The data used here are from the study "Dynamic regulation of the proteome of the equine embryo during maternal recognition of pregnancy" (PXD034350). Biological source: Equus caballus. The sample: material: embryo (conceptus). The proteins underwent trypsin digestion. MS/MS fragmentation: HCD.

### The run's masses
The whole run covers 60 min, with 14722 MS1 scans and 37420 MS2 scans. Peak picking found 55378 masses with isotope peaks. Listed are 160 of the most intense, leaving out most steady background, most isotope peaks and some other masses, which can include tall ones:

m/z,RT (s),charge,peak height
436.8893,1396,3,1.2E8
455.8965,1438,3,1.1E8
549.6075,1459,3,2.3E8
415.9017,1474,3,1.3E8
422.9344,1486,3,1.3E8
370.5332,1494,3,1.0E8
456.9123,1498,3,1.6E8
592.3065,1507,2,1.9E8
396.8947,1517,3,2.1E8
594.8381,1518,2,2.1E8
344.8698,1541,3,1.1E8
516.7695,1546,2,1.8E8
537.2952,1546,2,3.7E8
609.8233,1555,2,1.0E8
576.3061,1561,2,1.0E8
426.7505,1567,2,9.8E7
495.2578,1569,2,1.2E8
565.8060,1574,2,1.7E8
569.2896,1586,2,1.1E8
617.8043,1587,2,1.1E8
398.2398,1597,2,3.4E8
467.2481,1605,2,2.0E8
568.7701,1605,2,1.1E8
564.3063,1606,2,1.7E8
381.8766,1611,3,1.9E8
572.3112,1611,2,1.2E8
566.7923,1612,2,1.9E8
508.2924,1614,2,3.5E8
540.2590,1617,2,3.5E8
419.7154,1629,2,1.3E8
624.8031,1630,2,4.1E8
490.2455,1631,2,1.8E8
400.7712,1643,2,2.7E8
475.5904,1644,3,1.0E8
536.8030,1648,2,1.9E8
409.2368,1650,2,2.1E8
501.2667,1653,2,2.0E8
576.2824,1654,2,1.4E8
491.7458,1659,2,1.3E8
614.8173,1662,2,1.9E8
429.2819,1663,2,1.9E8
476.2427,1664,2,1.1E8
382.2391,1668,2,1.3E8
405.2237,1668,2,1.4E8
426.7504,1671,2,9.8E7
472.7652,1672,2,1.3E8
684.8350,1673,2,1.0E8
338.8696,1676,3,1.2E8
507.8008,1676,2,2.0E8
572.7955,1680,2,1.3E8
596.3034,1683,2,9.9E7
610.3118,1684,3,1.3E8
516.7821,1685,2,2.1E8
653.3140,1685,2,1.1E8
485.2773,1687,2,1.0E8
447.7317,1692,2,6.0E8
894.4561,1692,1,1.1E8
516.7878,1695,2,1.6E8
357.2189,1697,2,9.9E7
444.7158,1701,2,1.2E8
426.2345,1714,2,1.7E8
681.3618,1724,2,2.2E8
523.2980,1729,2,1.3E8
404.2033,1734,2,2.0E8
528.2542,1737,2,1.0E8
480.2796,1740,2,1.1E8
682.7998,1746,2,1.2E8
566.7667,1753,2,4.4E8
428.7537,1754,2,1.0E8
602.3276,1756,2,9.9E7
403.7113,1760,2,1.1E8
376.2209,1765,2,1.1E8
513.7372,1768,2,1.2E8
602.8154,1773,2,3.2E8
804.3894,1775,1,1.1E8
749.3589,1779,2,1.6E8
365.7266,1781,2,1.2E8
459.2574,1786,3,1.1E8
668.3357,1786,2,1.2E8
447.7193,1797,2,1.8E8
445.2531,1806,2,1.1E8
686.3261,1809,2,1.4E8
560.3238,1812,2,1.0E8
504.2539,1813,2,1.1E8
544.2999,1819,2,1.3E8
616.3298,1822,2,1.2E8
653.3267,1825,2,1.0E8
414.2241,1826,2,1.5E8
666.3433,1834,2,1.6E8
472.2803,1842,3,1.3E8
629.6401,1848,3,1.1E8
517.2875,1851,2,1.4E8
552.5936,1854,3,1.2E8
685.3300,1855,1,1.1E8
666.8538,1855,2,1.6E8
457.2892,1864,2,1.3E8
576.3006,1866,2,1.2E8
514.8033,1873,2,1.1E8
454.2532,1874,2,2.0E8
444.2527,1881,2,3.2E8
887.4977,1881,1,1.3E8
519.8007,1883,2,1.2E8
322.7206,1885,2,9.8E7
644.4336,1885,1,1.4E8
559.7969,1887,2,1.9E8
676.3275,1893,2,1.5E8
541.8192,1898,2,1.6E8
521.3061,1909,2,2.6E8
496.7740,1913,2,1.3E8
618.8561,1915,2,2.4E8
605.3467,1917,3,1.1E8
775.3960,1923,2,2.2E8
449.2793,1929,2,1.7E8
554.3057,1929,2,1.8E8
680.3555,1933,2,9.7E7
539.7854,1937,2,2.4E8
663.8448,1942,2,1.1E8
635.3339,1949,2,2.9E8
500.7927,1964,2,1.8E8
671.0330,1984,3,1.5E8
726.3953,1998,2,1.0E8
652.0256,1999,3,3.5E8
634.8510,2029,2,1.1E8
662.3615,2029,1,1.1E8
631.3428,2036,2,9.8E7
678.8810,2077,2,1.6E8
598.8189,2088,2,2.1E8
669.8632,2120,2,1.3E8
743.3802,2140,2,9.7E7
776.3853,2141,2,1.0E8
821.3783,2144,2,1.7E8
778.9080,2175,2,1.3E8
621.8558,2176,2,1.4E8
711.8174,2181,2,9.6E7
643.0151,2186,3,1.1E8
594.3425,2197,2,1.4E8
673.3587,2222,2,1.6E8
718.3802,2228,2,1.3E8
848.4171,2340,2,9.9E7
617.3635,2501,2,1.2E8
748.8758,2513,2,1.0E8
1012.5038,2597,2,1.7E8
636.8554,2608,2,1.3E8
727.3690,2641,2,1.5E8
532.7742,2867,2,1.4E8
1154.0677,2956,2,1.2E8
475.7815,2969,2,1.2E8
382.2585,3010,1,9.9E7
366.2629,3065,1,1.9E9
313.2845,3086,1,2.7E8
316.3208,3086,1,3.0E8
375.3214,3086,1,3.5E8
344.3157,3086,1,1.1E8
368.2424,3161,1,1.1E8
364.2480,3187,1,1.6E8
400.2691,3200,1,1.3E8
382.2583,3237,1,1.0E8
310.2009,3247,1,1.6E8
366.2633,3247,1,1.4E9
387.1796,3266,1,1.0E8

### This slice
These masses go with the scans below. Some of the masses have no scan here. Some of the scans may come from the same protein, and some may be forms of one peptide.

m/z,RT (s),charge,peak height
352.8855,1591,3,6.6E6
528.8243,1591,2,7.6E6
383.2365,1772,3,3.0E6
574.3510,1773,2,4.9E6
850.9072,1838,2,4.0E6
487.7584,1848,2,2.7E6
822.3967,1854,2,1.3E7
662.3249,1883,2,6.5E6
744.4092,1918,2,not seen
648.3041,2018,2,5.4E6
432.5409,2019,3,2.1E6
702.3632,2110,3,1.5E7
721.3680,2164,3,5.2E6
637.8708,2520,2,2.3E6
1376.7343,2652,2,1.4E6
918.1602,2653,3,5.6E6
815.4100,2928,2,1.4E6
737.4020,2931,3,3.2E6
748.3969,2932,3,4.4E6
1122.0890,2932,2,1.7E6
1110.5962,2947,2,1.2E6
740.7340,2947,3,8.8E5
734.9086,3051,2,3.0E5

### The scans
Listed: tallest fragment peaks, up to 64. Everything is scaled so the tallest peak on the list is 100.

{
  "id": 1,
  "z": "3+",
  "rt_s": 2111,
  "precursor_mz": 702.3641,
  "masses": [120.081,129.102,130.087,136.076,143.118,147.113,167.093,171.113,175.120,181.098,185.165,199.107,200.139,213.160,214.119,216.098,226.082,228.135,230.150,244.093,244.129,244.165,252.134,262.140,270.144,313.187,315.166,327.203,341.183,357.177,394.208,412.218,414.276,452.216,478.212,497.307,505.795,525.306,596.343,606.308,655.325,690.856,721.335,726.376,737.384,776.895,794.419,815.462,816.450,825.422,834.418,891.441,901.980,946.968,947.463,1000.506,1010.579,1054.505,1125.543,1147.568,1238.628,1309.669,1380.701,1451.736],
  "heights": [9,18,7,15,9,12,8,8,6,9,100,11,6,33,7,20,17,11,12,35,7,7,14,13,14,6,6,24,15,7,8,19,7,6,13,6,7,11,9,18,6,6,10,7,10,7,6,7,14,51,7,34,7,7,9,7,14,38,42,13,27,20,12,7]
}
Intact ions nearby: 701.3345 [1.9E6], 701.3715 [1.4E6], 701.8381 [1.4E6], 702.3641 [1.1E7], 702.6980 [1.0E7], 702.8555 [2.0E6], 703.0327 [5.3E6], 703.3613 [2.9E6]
Interpreted peaks:
129.10 → y1-18
130.09 → y1-17
136.08 → imm Y
143.12 → internal GL-28
147.11 → y1
171.11 → internal GL
181.10 → internal PT-18
185.17 → a2
199.11 → internal PT
200.14 → internal IN-28
213.16 → b2
214.12 → internal AAA
216.10 → internal NE-28
226.08 → internal NE-18
228.14 → internal IN
244.09 → internal NE
244.13 → y2-18
252.13 → internal PTA-18
262.14 → y2
270.14 → internal PTA
315.17 → internal TAAA
327.20 → b3
341.18 → internal PTAA
357.18 → internal INE
412.22 → internal PTAAA
478.21 → y4
525.31 → internal PTAAAL
606.31 → y5
690.86 → y13(2+)
721.34 → y6
726.38 → y14(2+)
776.90 → y15(2+)
825.42 → y16(2+)
834.42 → y7
891.44 → y8
946.97 → y18(2+)
947.46 → y18(2+)+i
1054.51 → y9
1125.54 → y10
1238.63 → y11
1309.67 → y12
1380.70 → y13
1451.74 → y14
Candidates:
1. VINEPTAAALAYGLDKSEDK - 99%
Protein: Stress-70 protein, mitochondrial (HSPA9, F7C373)

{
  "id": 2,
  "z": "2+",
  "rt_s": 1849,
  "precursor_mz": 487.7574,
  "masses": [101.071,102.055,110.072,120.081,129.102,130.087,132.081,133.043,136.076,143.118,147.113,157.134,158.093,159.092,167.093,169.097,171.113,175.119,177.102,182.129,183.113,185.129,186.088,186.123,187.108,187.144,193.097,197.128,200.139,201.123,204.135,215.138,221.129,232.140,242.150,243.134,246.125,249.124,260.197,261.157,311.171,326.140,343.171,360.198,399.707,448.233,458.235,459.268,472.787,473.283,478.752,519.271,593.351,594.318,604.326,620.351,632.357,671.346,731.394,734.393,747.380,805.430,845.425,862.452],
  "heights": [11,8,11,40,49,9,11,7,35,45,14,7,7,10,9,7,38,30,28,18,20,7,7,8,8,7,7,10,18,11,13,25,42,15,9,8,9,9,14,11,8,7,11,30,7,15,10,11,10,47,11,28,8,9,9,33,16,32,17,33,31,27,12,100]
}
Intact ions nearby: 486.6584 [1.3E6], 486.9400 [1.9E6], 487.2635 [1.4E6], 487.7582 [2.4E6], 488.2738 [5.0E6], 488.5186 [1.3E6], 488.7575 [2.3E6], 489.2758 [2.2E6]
Interpreted peaks:
101.07 → a1
133.04 → imm C(cam)
158.09 → y1-17
175.12 → y1
200.14 → a2
448.23 → y3
478.75 → precursor-18(2+)
519.27 → y4
632.36 → y5
747.38 → y6
Candidates:
1. QVDLALC[Carbamidomethyl]R - 90%
Protein: Thymopoietin (TMPO, A0A5F5PV98)

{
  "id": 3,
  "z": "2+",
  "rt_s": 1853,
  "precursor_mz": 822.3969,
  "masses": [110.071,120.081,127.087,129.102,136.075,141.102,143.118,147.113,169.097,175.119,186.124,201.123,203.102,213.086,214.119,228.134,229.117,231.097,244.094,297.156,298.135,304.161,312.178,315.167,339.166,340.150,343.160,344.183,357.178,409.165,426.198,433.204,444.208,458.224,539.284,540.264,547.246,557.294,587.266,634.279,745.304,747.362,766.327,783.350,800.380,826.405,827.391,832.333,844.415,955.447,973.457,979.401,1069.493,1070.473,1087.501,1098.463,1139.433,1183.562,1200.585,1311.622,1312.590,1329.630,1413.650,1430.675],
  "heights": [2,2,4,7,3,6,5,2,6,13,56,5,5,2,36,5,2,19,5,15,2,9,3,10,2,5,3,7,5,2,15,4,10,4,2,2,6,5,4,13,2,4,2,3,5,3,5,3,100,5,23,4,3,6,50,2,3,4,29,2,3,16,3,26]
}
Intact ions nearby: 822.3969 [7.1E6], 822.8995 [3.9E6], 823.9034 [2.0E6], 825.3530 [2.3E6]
Interpreted peaks:
175.12 → y1
186.12 → a2
201.12 → internal VT
203.10 → internal TE-28
213.09 → internal TE-18
214.12 → b2
228.13 → internal LN
231.10 → internal TE
244.09 → internal NE
297.16 → b3-18
304.16 → y2
315.17 → b3
339.17 → internal ELN-18
344.18 → internal TEL
357.18 → internal ELN
426.20 → b4-18
433.20 → y3
444.21 → b4
458.22 → internal TELN
539.28 → b5-18
540.26 → b5-17
547.25 → y4
557.29 → b5
634.28 → y5
747.36 → y6
783.35 → b7-17
800.38 → b7
826.41 → y7-18
827.39 → y7-17
844.42 → y7
955.45 → y8-18
973.46 → y8
1069.49 → y9-18
1070.47 → y9-17
1087.50 → y9
1183.56 → y10-17
1200.59 → y10
1311.62 → y11-18
1312.59 → y11-17
1329.63 → y11
1413.65 → y12-17
1430.68 → y12
Candidates:
1. NVTELNEPLSNEER - 99%
Protein: Tyrosine 3-monooxygenase/tryptophan 5-monooxygenase activation protein gamma (YWHAG, F6ZFH9)

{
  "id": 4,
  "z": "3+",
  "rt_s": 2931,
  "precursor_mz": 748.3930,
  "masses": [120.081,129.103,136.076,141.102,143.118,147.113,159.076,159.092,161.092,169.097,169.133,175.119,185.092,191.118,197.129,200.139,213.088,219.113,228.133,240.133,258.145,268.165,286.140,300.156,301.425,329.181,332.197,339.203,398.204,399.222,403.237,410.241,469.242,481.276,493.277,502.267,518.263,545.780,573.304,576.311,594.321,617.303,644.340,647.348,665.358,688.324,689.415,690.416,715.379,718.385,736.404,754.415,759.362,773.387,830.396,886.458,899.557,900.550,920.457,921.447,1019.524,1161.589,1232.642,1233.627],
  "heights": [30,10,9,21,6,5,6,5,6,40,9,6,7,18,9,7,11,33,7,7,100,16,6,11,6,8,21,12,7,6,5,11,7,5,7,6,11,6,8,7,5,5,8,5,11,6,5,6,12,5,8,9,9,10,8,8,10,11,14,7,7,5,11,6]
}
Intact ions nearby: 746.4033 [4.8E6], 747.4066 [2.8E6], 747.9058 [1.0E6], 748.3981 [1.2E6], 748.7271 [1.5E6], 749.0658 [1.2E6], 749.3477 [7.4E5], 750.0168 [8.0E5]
Interpreted peaks:
120.08 → imm F
161.09 → y2
191.12 → a2
219.11 → b2
240.13 → y3-18
258.15 → y3
268.17 → internal APV
300.16 → internal LAD
329.18 → y4
332.20 → b3
339.20 → internal AAPV
403.24 → b4
410.24 → internal PVAAA
502.27 → internal PSAFV
518.26 → b5
573.30 → internal PSAFVA
773.39 → b8
920.46 → b9
1019.52 → b10
1161.59 → b12
1232.64 → b13
Candidates:
1. AFLADPSAFVAAAPVAAATTAAPAA - 99%
Protein: 60S acidic ribosomal protein P0 (A0A9R1SD87)

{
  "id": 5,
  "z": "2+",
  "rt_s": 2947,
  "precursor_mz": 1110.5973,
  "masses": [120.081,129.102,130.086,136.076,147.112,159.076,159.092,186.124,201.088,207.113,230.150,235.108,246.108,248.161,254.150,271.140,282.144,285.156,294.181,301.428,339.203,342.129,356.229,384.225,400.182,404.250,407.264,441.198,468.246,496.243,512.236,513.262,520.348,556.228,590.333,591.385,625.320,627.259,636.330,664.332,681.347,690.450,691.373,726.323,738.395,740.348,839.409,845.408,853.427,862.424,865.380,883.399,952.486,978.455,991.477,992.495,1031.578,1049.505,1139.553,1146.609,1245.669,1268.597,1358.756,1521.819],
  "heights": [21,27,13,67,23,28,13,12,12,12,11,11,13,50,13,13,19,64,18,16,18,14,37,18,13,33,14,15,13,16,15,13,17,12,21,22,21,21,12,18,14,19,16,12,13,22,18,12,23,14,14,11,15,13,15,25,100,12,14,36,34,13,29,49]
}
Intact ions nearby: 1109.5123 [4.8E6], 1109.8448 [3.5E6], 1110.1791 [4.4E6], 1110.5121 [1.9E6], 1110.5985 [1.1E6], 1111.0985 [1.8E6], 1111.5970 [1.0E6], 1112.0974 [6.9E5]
Interpreted peaks:
120.08 → imm F
129.10 → y1-18
130.09 → y1-17
136.08 → imm Y
147.11 → y1
271.14 → internal GNV
285.16 → b3
294.18 → y2
342.13 → internal DPE
356.23 → a4
384.23 → b4
400.18 → internal GNVE
407.26 → y3
441.20 → internal VDPE
496.24 → b5-17
512.24 → internal PEDVA
513.26 → b5
520.35 → y4
591.39 → y5
625.32 → internal PEDVAL
681.35 → b7-18
690.45 → y6
845.41 → b8-17
862.42 → b8
1031.58 → y9
1146.61 → y10
1245.67 → y11
1358.76 → y12
1521.82 → y13
Candidates:
1. LGNVESVYIVDPEDVALLFK - 99%
Protein: Cholesterol side-chain cleavage enzyme, mitochondrial (CYP11A1, O46515)

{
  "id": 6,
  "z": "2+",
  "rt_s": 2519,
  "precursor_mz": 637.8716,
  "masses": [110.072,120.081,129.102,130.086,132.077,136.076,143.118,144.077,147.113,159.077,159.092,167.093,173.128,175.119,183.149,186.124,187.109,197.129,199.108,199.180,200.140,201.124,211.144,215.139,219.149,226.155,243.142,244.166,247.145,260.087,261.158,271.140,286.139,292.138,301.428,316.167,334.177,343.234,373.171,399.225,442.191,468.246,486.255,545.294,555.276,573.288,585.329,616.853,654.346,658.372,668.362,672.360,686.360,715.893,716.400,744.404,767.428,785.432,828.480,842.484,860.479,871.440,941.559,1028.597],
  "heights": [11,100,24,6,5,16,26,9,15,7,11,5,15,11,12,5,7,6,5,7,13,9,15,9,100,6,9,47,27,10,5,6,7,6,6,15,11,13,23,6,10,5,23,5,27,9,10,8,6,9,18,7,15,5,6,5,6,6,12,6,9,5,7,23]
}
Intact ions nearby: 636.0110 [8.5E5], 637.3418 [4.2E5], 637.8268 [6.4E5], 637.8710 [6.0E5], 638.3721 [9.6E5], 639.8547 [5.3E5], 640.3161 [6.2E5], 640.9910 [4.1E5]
Interpreted peaks:
120.08 → imm F
129.10 → y1-18
130.09 → y1-17
147.11 → y1
173.13 → internal SI-28
187.11 → internal VS
197.13 → internal VP
201.12 → internal SI
219.15 → a2
226.16 → y2-18
244.17 → y2
247.15 → b2
260.09 → internal SD[Carbamidomethyl]
286.14 → internal D[Carbamidomethyl]L
316.17 → b3-18
334.18 → b3
343.23 → y3
373.17 → internal ISD[Carbamidomethyl]
399.23 → internal D[Carbamidomethyl]LL
486.26 → internal ISD[Carbamidomethyl]L
828.48 → y7
941.56 → y8
1028.60 → y9
Candidates:
1. FVSISD[Carbamidomethyl]LLVPK - 70%
Protein: Rab GDP dissociation inhibitor (GDI2, A0A9L0TG45), if the peptide is right

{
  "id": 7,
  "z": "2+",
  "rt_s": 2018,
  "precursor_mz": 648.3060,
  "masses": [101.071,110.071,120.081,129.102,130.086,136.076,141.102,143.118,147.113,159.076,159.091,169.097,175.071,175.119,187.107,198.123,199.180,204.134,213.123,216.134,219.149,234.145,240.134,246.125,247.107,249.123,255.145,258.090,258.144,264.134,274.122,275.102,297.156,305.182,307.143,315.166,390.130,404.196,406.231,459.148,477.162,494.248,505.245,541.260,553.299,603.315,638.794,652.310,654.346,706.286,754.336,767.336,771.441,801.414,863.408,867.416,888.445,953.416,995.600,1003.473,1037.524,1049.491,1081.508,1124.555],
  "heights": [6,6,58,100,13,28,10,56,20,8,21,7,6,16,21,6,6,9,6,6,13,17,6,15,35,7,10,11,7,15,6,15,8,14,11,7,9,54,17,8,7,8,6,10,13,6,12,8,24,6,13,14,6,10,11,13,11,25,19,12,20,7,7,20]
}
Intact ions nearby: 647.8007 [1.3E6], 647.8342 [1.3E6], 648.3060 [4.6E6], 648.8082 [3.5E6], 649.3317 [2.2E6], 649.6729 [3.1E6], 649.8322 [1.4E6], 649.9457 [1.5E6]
Interpreted peaks:
120.08 → imm F
129.10 → y1-18
130.09 → y1-17
147.11 → y1
159.09 → imm W
187.11 → a2
307.14 → y2
404.20 → y3
505.25 → y4
541.26 → y8(2+)
652.31 → y5
767.34 → y6
953.42 → y7
1081.51 → y8
Candidates:
1. DVKWDFTPC[Carbamidomethyl]K - 99%
Protein: V-type proton ATPase catalytic subunit A (ATP6V1A, F6YBT5)
Another precursor seems to contribute: QYDSFTFTASK, charge 2, m/z 647.80; its peaks: y2 234.15, y3 305.18, y4 406.23, y5 553.30, y6 654.35, y7 801.41, y8 888.45, y9 1003.47

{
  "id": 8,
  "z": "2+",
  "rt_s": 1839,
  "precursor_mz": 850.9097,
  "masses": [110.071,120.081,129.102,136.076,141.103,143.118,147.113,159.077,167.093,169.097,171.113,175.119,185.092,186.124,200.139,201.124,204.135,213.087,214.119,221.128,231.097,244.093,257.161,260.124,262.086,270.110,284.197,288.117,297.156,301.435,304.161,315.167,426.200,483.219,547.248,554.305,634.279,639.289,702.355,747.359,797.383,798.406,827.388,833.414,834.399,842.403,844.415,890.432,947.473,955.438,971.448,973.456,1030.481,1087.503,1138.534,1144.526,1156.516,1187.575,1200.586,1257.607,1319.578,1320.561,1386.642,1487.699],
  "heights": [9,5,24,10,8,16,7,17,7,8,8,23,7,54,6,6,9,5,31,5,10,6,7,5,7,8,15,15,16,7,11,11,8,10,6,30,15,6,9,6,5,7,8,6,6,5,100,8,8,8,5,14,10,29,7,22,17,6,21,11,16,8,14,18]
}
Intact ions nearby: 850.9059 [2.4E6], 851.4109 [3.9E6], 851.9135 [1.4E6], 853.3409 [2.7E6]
Relative to scan 3, this peptide measures about 57.03 Da heavier. The peaks in common include that scan's y2, y4, y5, y6, y7, y8, y9 and y10. Moved by the same mass: scan 3's y11 to 1386.64, y12 to 1487.70.
Interpreted peaks:
175.12 → y1
186.12 → a2
201.12 → internal VT
214.12 → b2
244.09 → internal NE
260.12 → internal TE[Carbamidomethyl]-28
270.11 → internal TE[Carbamidomethyl]-18
288.12 → internal TE[Carbamidomethyl]
297.16 → b3-18
304.16 → y2
315.17 → b3
483.22 → b4-18
547.25 → y4
634.28 → y5
747.36 → y6
827.39 → y7-17
842.40 → precursor-17(2+)
844.42 → y7
973.46 → y8
1087.50 → y9
1200.59 → y10
1386.64 → y11
1487.70 → y12
Candidates:
1. NVTE[Carbamidomethyl]LNEPLSNEER - 70%
Protein: Tyrosine 3-monooxygenase/tryptophan 5-monooxygenase activation protein gamma (YWHAG, F6ZFH9), if the peptide is right

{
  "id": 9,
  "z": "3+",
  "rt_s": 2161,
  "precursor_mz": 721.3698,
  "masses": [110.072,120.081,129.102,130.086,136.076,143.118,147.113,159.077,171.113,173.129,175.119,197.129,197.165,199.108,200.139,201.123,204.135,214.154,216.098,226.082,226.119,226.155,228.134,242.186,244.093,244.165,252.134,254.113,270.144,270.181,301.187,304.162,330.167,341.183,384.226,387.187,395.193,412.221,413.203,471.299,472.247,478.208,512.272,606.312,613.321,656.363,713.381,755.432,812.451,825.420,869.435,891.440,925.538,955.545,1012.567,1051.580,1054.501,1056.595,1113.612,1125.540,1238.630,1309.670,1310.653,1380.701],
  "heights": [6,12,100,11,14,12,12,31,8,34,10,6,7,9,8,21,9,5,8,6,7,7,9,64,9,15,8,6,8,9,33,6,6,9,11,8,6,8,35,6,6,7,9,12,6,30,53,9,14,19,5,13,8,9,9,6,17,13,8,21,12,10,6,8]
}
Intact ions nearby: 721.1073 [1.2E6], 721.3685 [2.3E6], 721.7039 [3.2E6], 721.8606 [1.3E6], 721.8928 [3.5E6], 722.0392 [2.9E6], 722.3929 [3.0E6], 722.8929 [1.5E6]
Compared with scan 1, the neutral mass is about 57.02 Da heavier. The peaks in common include that scan's y5, y8, y9, y10, y11, y12, y13 and y16(2+). Shifted by that mass: that scan's b2 to 270.18, b3 to 384.23.
Interpreted peaks:
129.10 → a1
130.09 → y1-17
136.08 → imm Y
147.11 → y1
242.19 → a2
252.13 → internal PTA-18
270.14 → internal PTA
270.18 → b2
341.18 → internal PTAA
384.23 → b3
412.22 → internal PTAAA
478.21 → y4
606.31 → y5
825.42 → y16(2+)
891.44 → y8
1054.50 → y9
1125.54 → y10
1238.63 → y11
1309.67 → y12
1310.65 → b13-18
1380.70 → y13
Candidates:
1. [Carbamidomethyl]-VINEPTAAALAYGLDKSEDK - 70%
Protein: Stress-70 protein, mitochondrial (HSPA9, F7C373), if the peptide is right

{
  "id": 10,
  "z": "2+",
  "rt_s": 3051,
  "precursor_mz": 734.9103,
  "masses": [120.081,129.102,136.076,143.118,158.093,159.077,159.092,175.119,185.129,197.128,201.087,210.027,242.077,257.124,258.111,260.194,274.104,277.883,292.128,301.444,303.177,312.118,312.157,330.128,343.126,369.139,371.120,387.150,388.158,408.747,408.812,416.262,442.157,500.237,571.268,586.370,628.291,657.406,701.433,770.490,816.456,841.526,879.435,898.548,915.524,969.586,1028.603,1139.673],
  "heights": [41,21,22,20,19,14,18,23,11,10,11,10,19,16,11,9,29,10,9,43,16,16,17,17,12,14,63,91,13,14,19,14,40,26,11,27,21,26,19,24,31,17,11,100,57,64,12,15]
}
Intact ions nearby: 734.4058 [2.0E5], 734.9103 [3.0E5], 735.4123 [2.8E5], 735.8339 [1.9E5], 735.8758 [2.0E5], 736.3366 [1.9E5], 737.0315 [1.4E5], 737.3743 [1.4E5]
Interpreted peaks:
158.09 → y1-17
175.12 → y1
185.13 → internal LA
201.09 → b2
274.10 → internal SEG
303.18 → y3
312.12 → b3-18
330.13 → b3
369.14 → b4-18
387.15 → b4
416.26 → y4
500.24 → b5
571.27 → b6
586.37 → y6
628.29 → b7
657.41 → y7
770.49 → y8
841.53 → y9
898.55 → y10
969.59 → y11
1139.67 → y13
Candidates:
1. [Acetyl]-ASEGLAGALAAVLAGR - 99%
Protein: 8-oxo-dGDP phosphatase NUDT18 (NUDT18, F6RHM5)

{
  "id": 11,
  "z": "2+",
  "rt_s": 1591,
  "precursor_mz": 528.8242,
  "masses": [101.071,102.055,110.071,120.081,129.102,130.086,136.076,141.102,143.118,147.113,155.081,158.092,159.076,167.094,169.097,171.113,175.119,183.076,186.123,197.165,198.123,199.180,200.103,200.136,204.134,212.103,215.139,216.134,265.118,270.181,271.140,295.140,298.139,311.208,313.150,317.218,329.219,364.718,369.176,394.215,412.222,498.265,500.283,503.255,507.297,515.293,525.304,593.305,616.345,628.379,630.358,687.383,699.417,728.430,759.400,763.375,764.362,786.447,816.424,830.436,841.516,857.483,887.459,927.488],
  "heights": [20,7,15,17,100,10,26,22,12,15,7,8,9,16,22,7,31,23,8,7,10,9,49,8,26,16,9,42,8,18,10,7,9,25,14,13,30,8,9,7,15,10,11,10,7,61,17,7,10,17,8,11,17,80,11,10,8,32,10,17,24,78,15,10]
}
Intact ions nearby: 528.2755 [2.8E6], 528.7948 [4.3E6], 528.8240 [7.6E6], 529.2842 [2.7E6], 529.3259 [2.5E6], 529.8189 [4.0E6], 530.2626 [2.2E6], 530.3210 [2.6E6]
Interpreted peaks:
129.10 → y1-18
130.09 → y1-17
147.11 → y1
186.12 → y2-18
198.12 → b2-18
204.13 → y2
216.13 → b2
270.18 → internal VLG
295.14 → internal PNT-18
311.21 → b3-18
313.15 → internal PNT
317.22 → y3
329.22 → b3
364.72 → y7(2+)
412.22 → internal PNTV
525.30 → internal PNTVL
728.43 → y7
841.52 → y8
Candidates:
1. SKLPNTVLGK - 99%
Protein: EH domain-containing protein 1 (EHD1, F6U2W9)

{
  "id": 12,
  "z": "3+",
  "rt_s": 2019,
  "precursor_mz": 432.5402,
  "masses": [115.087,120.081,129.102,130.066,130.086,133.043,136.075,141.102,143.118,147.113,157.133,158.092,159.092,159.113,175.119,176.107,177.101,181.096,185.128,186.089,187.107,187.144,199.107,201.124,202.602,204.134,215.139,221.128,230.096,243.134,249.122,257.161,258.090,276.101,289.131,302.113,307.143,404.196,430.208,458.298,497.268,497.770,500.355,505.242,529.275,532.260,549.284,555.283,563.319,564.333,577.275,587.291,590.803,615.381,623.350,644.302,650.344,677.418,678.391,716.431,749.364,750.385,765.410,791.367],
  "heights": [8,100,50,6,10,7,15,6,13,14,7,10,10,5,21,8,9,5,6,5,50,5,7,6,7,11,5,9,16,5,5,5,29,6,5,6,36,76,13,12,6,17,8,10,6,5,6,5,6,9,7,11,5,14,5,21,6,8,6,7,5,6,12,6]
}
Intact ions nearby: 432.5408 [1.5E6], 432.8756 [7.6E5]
Same neutral mass as scan 7, in a different charge state and at about the same time. Shared peaks include scan 7's y1, y2, y3 and y4.
Interpreted peaks:
120.08 → imm F
129.10 → y1-18
130.09 → y1-17
133.04 → imm C(cam)
147.11 → y1
159.09 → imm W
181.10 → internal TP-18
187.11 → a2
199.11 → internal TP
202.60 → y3(2+)
221.13 → internal FT-28
230.10 → internal PC[Carbamidomethyl]-28
249.12 → internal FT
258.09 → internal PC[Carbamidomethyl]
289.13 → y2-18
302.11 → internal WD
307.14 → y2
404.20 → y3
430.21 → internal KWD
505.24 → y4
529.28 → b4
532.26 → y8-18(2+)
577.28 → internal KWDF
644.30 → b5
791.37 → b6
Candidates:
1. DVKWDFTPC[Carbamidomethyl]K - 99%
Protein: V-type proton ATPase catalytic subunit A (ATP6V1A, F6YBT5)

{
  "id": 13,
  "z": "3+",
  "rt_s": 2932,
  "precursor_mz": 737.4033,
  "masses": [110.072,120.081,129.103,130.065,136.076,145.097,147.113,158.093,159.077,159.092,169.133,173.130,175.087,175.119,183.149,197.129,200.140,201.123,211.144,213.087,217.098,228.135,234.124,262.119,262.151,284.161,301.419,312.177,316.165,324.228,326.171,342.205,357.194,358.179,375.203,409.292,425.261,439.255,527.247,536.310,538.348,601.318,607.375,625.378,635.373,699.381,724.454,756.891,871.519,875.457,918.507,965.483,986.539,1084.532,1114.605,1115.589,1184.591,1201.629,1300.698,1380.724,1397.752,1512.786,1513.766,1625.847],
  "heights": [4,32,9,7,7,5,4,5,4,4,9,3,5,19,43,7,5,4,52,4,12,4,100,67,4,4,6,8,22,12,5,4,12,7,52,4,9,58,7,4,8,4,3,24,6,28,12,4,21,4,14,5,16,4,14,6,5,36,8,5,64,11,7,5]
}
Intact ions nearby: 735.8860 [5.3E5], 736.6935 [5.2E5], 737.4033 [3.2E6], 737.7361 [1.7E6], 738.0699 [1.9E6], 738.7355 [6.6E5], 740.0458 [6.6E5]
Interpreted peaks:
110.07 → imm H
120.08 → imm F
158.09 → y1-17
169.13 → internal PV-28
173.13 → internal SL-28
175.12 → y1
183.15 → internal IP-28
197.13 → internal PV
201.12 → internal SL
211.14 → internal IP
213.09 → internal DP
234.12 → a2
262.12 → b2
284.16 → internal PVS
312.18 → y2
324.23 → internal IPL
326.17 → internal LDP
342.21 → internal LLD
357.19 → b3-18
358.18 → b3-17
375.20 → b3
425.26 → y3
439.26 → internal PLLD
527.25 → internal PVSQD
536.31 → internal PLLDP
538.35 → y4
601.32 → y10(2+)
607.38 → y5-18
625.38 → y5
635.37 → internal PLLDPV
699.38 → y12(2+)
724.45 → y6
756.89 → y13(2+)
871.52 → y7
918.51 → y16(2+)
986.54 → y8
1114.61 → y9
1184.59 → y10-17
1201.63 → y10
1300.70 → y11
1380.72 → y12-17
1397.75 → y12
1512.79 → y13
1625.85 → y14
Candidates:
1. NFIPLLDPVSQDFVSLLHR - 99%
Protein: Cholesterol side-chain cleavage enzyme, mitochondrial (CYP11A1, O46515)

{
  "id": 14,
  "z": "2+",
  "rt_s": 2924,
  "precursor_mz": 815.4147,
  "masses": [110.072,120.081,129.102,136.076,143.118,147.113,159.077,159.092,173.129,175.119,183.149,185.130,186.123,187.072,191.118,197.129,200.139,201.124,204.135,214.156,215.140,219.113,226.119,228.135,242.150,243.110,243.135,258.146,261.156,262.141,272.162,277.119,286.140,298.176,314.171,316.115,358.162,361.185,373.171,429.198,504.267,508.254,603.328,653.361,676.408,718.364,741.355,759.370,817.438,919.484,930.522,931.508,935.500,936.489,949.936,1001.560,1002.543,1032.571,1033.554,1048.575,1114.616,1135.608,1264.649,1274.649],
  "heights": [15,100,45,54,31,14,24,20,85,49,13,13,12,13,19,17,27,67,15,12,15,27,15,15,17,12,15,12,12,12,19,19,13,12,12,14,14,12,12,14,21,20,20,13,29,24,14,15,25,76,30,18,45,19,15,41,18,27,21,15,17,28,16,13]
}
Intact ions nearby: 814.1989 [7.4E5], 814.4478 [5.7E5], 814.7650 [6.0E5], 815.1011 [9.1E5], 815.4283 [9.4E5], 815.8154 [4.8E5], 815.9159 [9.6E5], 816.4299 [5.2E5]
Interpreted peaks:
120.08 → imm F
175.12 → y1
191.12 → a2
219.11 → b2
361.19 → y3
508.25 → y4
603.33 → y5-18
935.50 → y8
1048.58 → y9
1135.61 → y10
1264.65 → y11
Candidates:
1. FAFESITNVIFGER - 99%
Protein: Cholesterol side-chain cleavage enzyme, mitochondrial (CYP11A1, O46515)
Another precursor seems to contribute: SLADELALVDVLEDK, charge 2, m/z 815.43; its peaks: y1 147.11, b2 201.12, y2 262.14, b3 272.16, y4 504.27, y6 718.36, y8 930.52

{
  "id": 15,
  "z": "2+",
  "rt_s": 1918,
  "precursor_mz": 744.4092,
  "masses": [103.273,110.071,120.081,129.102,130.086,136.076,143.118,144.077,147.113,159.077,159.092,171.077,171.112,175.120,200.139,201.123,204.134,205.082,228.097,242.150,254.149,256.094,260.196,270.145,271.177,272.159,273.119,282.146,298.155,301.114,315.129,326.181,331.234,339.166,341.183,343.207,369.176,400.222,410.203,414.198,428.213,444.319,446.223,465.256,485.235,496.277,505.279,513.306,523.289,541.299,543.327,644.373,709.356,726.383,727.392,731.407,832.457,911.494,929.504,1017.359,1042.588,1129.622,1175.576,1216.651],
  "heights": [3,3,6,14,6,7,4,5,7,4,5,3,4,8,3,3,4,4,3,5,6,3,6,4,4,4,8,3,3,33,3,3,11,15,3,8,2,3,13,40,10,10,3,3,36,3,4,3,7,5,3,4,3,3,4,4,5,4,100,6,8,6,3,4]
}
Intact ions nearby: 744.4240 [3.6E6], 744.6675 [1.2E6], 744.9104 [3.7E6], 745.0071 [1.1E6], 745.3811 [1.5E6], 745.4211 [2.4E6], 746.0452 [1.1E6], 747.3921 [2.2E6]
Interpreted peaks:
143.12 → a2
171.11 → b2
175.12 → y1
254.15 → b3-18
272.16 → b3
326.18 → y3-17
341.18 → b4-18
343.21 → y3
428.21 → b5-18
446.22 → b5
465.26 → y9(2+)
541.30 → b6-18
543.33 → y5
644.37 → y6
731.41 → y7
832.46 → y8
911.49 → y9-18
929.50 → y9
1042.59 → y10
1129.62 → y11
1216.65 → y12
Candidates:
1. LGTSSLPTSTSLPAR - 99%
Protein: Solute carrier family 3 member 2 (SLC3A2, A0A3Q2HBF9)

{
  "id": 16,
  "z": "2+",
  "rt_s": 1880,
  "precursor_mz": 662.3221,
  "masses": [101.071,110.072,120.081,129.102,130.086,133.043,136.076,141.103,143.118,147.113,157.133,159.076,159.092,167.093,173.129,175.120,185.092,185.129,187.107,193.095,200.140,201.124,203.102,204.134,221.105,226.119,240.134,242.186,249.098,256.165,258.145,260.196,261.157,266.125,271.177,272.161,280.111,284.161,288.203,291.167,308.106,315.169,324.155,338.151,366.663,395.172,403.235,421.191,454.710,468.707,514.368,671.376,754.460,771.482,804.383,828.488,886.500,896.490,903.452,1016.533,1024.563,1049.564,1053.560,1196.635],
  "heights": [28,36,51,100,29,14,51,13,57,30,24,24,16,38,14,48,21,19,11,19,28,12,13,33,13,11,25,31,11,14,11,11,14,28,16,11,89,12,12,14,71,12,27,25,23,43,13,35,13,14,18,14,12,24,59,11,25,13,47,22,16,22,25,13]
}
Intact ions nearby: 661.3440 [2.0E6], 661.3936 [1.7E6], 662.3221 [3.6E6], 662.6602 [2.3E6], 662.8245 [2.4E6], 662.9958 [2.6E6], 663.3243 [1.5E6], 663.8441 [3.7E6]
Interpreted peaks:
120.08 → imm F
129.10 → y1-18
130.09 → y1-17
133.04 → a1
147.11 → y1
280.11 → a2
291.17 → y3
308.11 → b2
421.19 → b3
804.38 → y8
903.45 → y9
1016.53 → y10
Candidates:
1. C[Carbamidomethyl]FIVGAD[Carbamidomethyl]NVGSK - 35%
Protein: 60S acidic ribosomal protein P0 (A0A9R1SD87), if the peptide is right

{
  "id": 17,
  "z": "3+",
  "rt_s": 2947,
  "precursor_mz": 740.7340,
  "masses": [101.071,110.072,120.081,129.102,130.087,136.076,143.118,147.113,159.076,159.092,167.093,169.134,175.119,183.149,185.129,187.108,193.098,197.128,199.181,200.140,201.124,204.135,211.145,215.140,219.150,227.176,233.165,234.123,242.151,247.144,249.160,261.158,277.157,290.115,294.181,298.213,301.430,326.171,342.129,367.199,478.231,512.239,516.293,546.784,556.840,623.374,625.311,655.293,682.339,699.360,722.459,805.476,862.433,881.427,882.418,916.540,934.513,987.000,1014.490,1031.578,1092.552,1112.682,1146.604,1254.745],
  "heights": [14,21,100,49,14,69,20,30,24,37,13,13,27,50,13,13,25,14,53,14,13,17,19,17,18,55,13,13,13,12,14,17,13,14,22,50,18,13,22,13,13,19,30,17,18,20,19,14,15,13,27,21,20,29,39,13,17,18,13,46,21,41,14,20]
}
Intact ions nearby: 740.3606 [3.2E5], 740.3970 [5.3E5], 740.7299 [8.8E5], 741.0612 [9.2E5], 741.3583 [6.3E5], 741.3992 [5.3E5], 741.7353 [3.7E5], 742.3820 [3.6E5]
The same neutral mass as scan 5, at another charge and at about the same time. Recurring here: scan 5's b8, y1, y2, y9 and y10.
Interpreted peaks:
120.08 → imm F
129.10 → y1-18
130.09 → y1-17
136.08 → imm Y
143.12 → a2
147.11 → y1
204.14 → y3(2+)
277.16 → y2-17
294.18 → y2
298.21 → internal ALL
342.13 → internal DPE
367.20 → b4-17
516.29 → y9(2+)
682.34 → b7-17
699.36 → b7
805.48 → y7
862.43 → b8
934.51 → y8
1031.58 → y9
1146.60 → y10
Candidates:
1. LGNVESVYIVDPEDVALLFK - 90%
Protein: Cholesterol side-chain cleavage enzyme, mitochondrial (CYP11A1, O46515)

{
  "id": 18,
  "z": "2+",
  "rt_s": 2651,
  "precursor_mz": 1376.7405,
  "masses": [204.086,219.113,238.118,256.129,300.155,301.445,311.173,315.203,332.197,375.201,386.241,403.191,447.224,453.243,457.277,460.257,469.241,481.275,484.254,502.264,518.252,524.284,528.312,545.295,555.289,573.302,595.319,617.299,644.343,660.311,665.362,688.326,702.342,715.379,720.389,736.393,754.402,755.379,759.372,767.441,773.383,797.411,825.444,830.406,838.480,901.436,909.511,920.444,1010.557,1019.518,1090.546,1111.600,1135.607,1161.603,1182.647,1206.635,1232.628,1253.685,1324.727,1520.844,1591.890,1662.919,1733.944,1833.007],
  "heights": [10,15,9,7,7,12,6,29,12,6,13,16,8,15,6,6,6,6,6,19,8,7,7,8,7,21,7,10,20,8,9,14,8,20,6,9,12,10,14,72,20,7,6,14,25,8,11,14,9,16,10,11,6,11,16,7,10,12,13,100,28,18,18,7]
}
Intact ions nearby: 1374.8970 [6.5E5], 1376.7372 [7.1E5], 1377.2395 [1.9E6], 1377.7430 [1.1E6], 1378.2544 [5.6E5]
Compared with scan 4, the neutral mass is about 509.31 Da heavier. The peaks in common include scan 4's b2, b3, b5, b8, b9, b10, b12 and b13. Shifted by that mass: scan 4's y3 to 767.44 (y9 here), y4 to 838.48 (y10 here).
Interpreted peaks:
219.11 → b2
238.12 → internal PSA-18
256.13 → internal PSA
300.16 → internal LAD
311.17 → internal AAAP
315.20 → y3
332.20 → b3
386.24 → y4
447.22 → internal FLAD
453.24 → internal PAAAAA
457.28 → y5
502.26 → internal PSAFV
518.25 → b5
528.31 → y6
573.30 → internal PSAFVA
702.34 → b7
755.38 → b8-18
767.44 → y9
773.38 → b8
838.48 → y10
909.51 → y11
920.44 → b9
1010.56 → y12
1019.52 → b10
1090.55 → b11
1111.60 → y13
1161.60 → b12
1182.65 → y14
1232.63 → b13
1253.69 → y15
1324.73 → y16
1520.84 → y18
1591.89 → y19
1662.92 → y20
1733.94 → y21
1833.01 → y22
Candidates:
1. AFLADPSAFVAAAPVAAATTAAPAAAAAPAK - 99%
Protein: 60S acidic ribosomal protein P0 (A0A9R1SD87)

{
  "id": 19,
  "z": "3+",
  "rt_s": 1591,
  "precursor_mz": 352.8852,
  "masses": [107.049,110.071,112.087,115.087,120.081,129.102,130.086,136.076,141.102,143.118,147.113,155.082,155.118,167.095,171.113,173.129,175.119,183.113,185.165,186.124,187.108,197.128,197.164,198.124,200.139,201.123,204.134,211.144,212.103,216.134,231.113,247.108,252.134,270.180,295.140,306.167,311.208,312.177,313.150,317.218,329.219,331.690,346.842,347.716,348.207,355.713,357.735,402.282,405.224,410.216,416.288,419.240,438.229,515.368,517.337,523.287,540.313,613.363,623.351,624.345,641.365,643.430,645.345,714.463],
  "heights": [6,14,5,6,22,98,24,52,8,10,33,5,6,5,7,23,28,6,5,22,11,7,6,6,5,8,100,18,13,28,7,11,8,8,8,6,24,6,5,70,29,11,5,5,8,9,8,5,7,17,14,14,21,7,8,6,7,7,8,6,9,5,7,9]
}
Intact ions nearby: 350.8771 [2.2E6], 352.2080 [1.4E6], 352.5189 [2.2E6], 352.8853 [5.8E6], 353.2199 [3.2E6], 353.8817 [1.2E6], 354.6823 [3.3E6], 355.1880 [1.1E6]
Same neutral mass as scan 11, in a different charge state and at about the same time. The peaks in common include scan 11's b2, b3, y1, y2 and y3.
Interpreted peaks:
129.10 → y1-18
130.09 → y1-17
143.12 → internal LG-28
147.11 → y1
171.11 → internal LG
173.13 → internal TV-28
183.11 → internal TV-18
186.12 → y2-18
187.11 → y2-17
198.12 → b2-18
201.12 → internal TV
204.13 → y2
211.14 → internal LP
212.10 → internal PN
216.13 → b2
270.18 → internal VLG
295.14 → internal PNT-18
311.21 → b3-18
312.18 → b6-18(2+)
313.15 → internal PNT
317.22 → y3
329.22 → b3
355.71 → y7-18(2+)
416.29 → y4
517.34 → y5
523.29 → b5-17
540.31 → b5
613.36 → y6-18
623.35 → b6-18
641.37 → b6
Candidates:
1. SKLPNTVLGK - 99%
Protein: EH domain-containing protein 1 (EHD1, F6U2W9)

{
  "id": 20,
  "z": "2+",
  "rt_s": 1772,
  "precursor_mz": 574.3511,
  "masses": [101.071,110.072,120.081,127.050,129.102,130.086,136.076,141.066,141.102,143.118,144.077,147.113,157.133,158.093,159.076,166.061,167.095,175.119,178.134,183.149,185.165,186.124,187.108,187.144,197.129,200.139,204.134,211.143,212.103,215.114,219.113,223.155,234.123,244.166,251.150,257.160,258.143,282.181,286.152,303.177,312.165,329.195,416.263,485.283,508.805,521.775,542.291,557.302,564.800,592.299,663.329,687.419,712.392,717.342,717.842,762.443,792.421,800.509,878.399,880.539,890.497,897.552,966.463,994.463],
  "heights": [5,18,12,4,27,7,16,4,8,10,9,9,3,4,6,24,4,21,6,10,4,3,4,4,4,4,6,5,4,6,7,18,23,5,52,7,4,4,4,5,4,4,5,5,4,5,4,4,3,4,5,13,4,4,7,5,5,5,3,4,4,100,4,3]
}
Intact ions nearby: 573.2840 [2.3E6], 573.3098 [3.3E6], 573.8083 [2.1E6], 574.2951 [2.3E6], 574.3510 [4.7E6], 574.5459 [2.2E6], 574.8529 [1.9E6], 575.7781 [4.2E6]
Interpreted peaks:
101.07 → imm Q
110.07 → imm H
158.09 → y1-17
175.12 → y1
183.15 → internal PI-28
211.14 → internal PI
223.16 → a2
251.15 → b2
282.18 → internal PIA
286.15 → y2-17
303.18 → y2
416.26 → y3
508.81 → y9-18(2+)
687.42 → y6
800.51 → y7
897.55 → y8
Candidates:
1. LHPIAVTLQR - 99%
Protein: Cholesterol side-chain cleavage enzyme, mitochondrial (CYP11A1, O46515)

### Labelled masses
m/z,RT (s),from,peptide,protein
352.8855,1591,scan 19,SKLPNTVLGK,EHD1
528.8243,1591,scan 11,SKLPNTVLGK,EHD1
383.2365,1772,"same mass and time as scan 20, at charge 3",LHPIAVTLQR,CYP11A1
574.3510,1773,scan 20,LHPIAVTLQR,CYP11A1
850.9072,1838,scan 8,NVTE[Carbamidomethyl]LNEPLSNEER (uncertain),"YWHAG, if the peptide is right"
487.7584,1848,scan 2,QVDLALC[Carbamidomethyl]R,TMPO
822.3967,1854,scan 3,NVTELNEPLSNEER,YWHAG
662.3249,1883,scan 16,C[Carbamidomethyl]FIVGAD[Carbamidomethyl]NVGSK (only a guess),"60S acidic ribosomal protein P0 (A0A9R1SD87), if the peptide is right"
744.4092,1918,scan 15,LGTSSLPTSTSLPAR,SLC3A2
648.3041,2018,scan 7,DVKWDFTPC[Carbamidomethyl]K,ATP6V1A
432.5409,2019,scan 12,DVKWDFTPC[Carbamidomethyl]K,ATP6V1A
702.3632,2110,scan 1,VINEPTAAALAYGLDKSEDK,HSPA9
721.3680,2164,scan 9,[Carbamidomethyl]-VINEPTAAALAYGLDKSEDK (uncertain),"HSPA9, if the peptide is right"
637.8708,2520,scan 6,FVSISD[Carbamidomethyl]LLVPK (uncertain),"GDI2, if the peptide is right"
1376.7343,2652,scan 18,AFLADPSAFVAAAPVAAATTAAPAAAAAPAK,60S acidic ribosomal protein P0 (A0A9R1SD87)
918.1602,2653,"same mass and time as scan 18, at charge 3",AFLADPSAFVAAAPVAAATTAAPAAAAAPAK,60S acidic ribosomal protein P0 (A0A9R1SD87)
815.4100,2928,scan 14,FAFESITNVIFGER,CYP11A1
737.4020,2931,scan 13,NFIPLLDPVSQDFVSLLHR,CYP11A1
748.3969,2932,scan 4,AFLADPSAFVAAAPVAAATTAAPAA,60S acidic ribosomal protein P0 (A0A9R1SD87)
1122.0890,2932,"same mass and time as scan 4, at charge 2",AFLADPSAFVAAAPVAAATTAAPAA,60S acidic ribosomal protein P0 (A0A9R1SD87)
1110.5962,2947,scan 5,LGNVESVYIVDPEDVALLFK,CYP11A1
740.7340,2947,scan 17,LGNVESVYIVDPEDVALLFK,CYP11A1
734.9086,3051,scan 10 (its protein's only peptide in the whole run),[Acetyl]-ASEGLAGALAAVLAGR,NUDT18 (rests on one peptide)

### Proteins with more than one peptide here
- Scans 4 and 18: 2 peptides of 60S acidic ribosomal protein P0 (A0A9R1SD87). These scans cover residues 267-297 of its 317 residues. Scan 16 may belong here too.
- Scans 5, 13, 14, 17 and 20: 4 peptides of Cholesterol side-chain cleavage enzyme, mitochondrial (CYP11A1, O46515). These scans cover residues 93-112, 166-184, 205-218 and 386-395 of its 520 residues.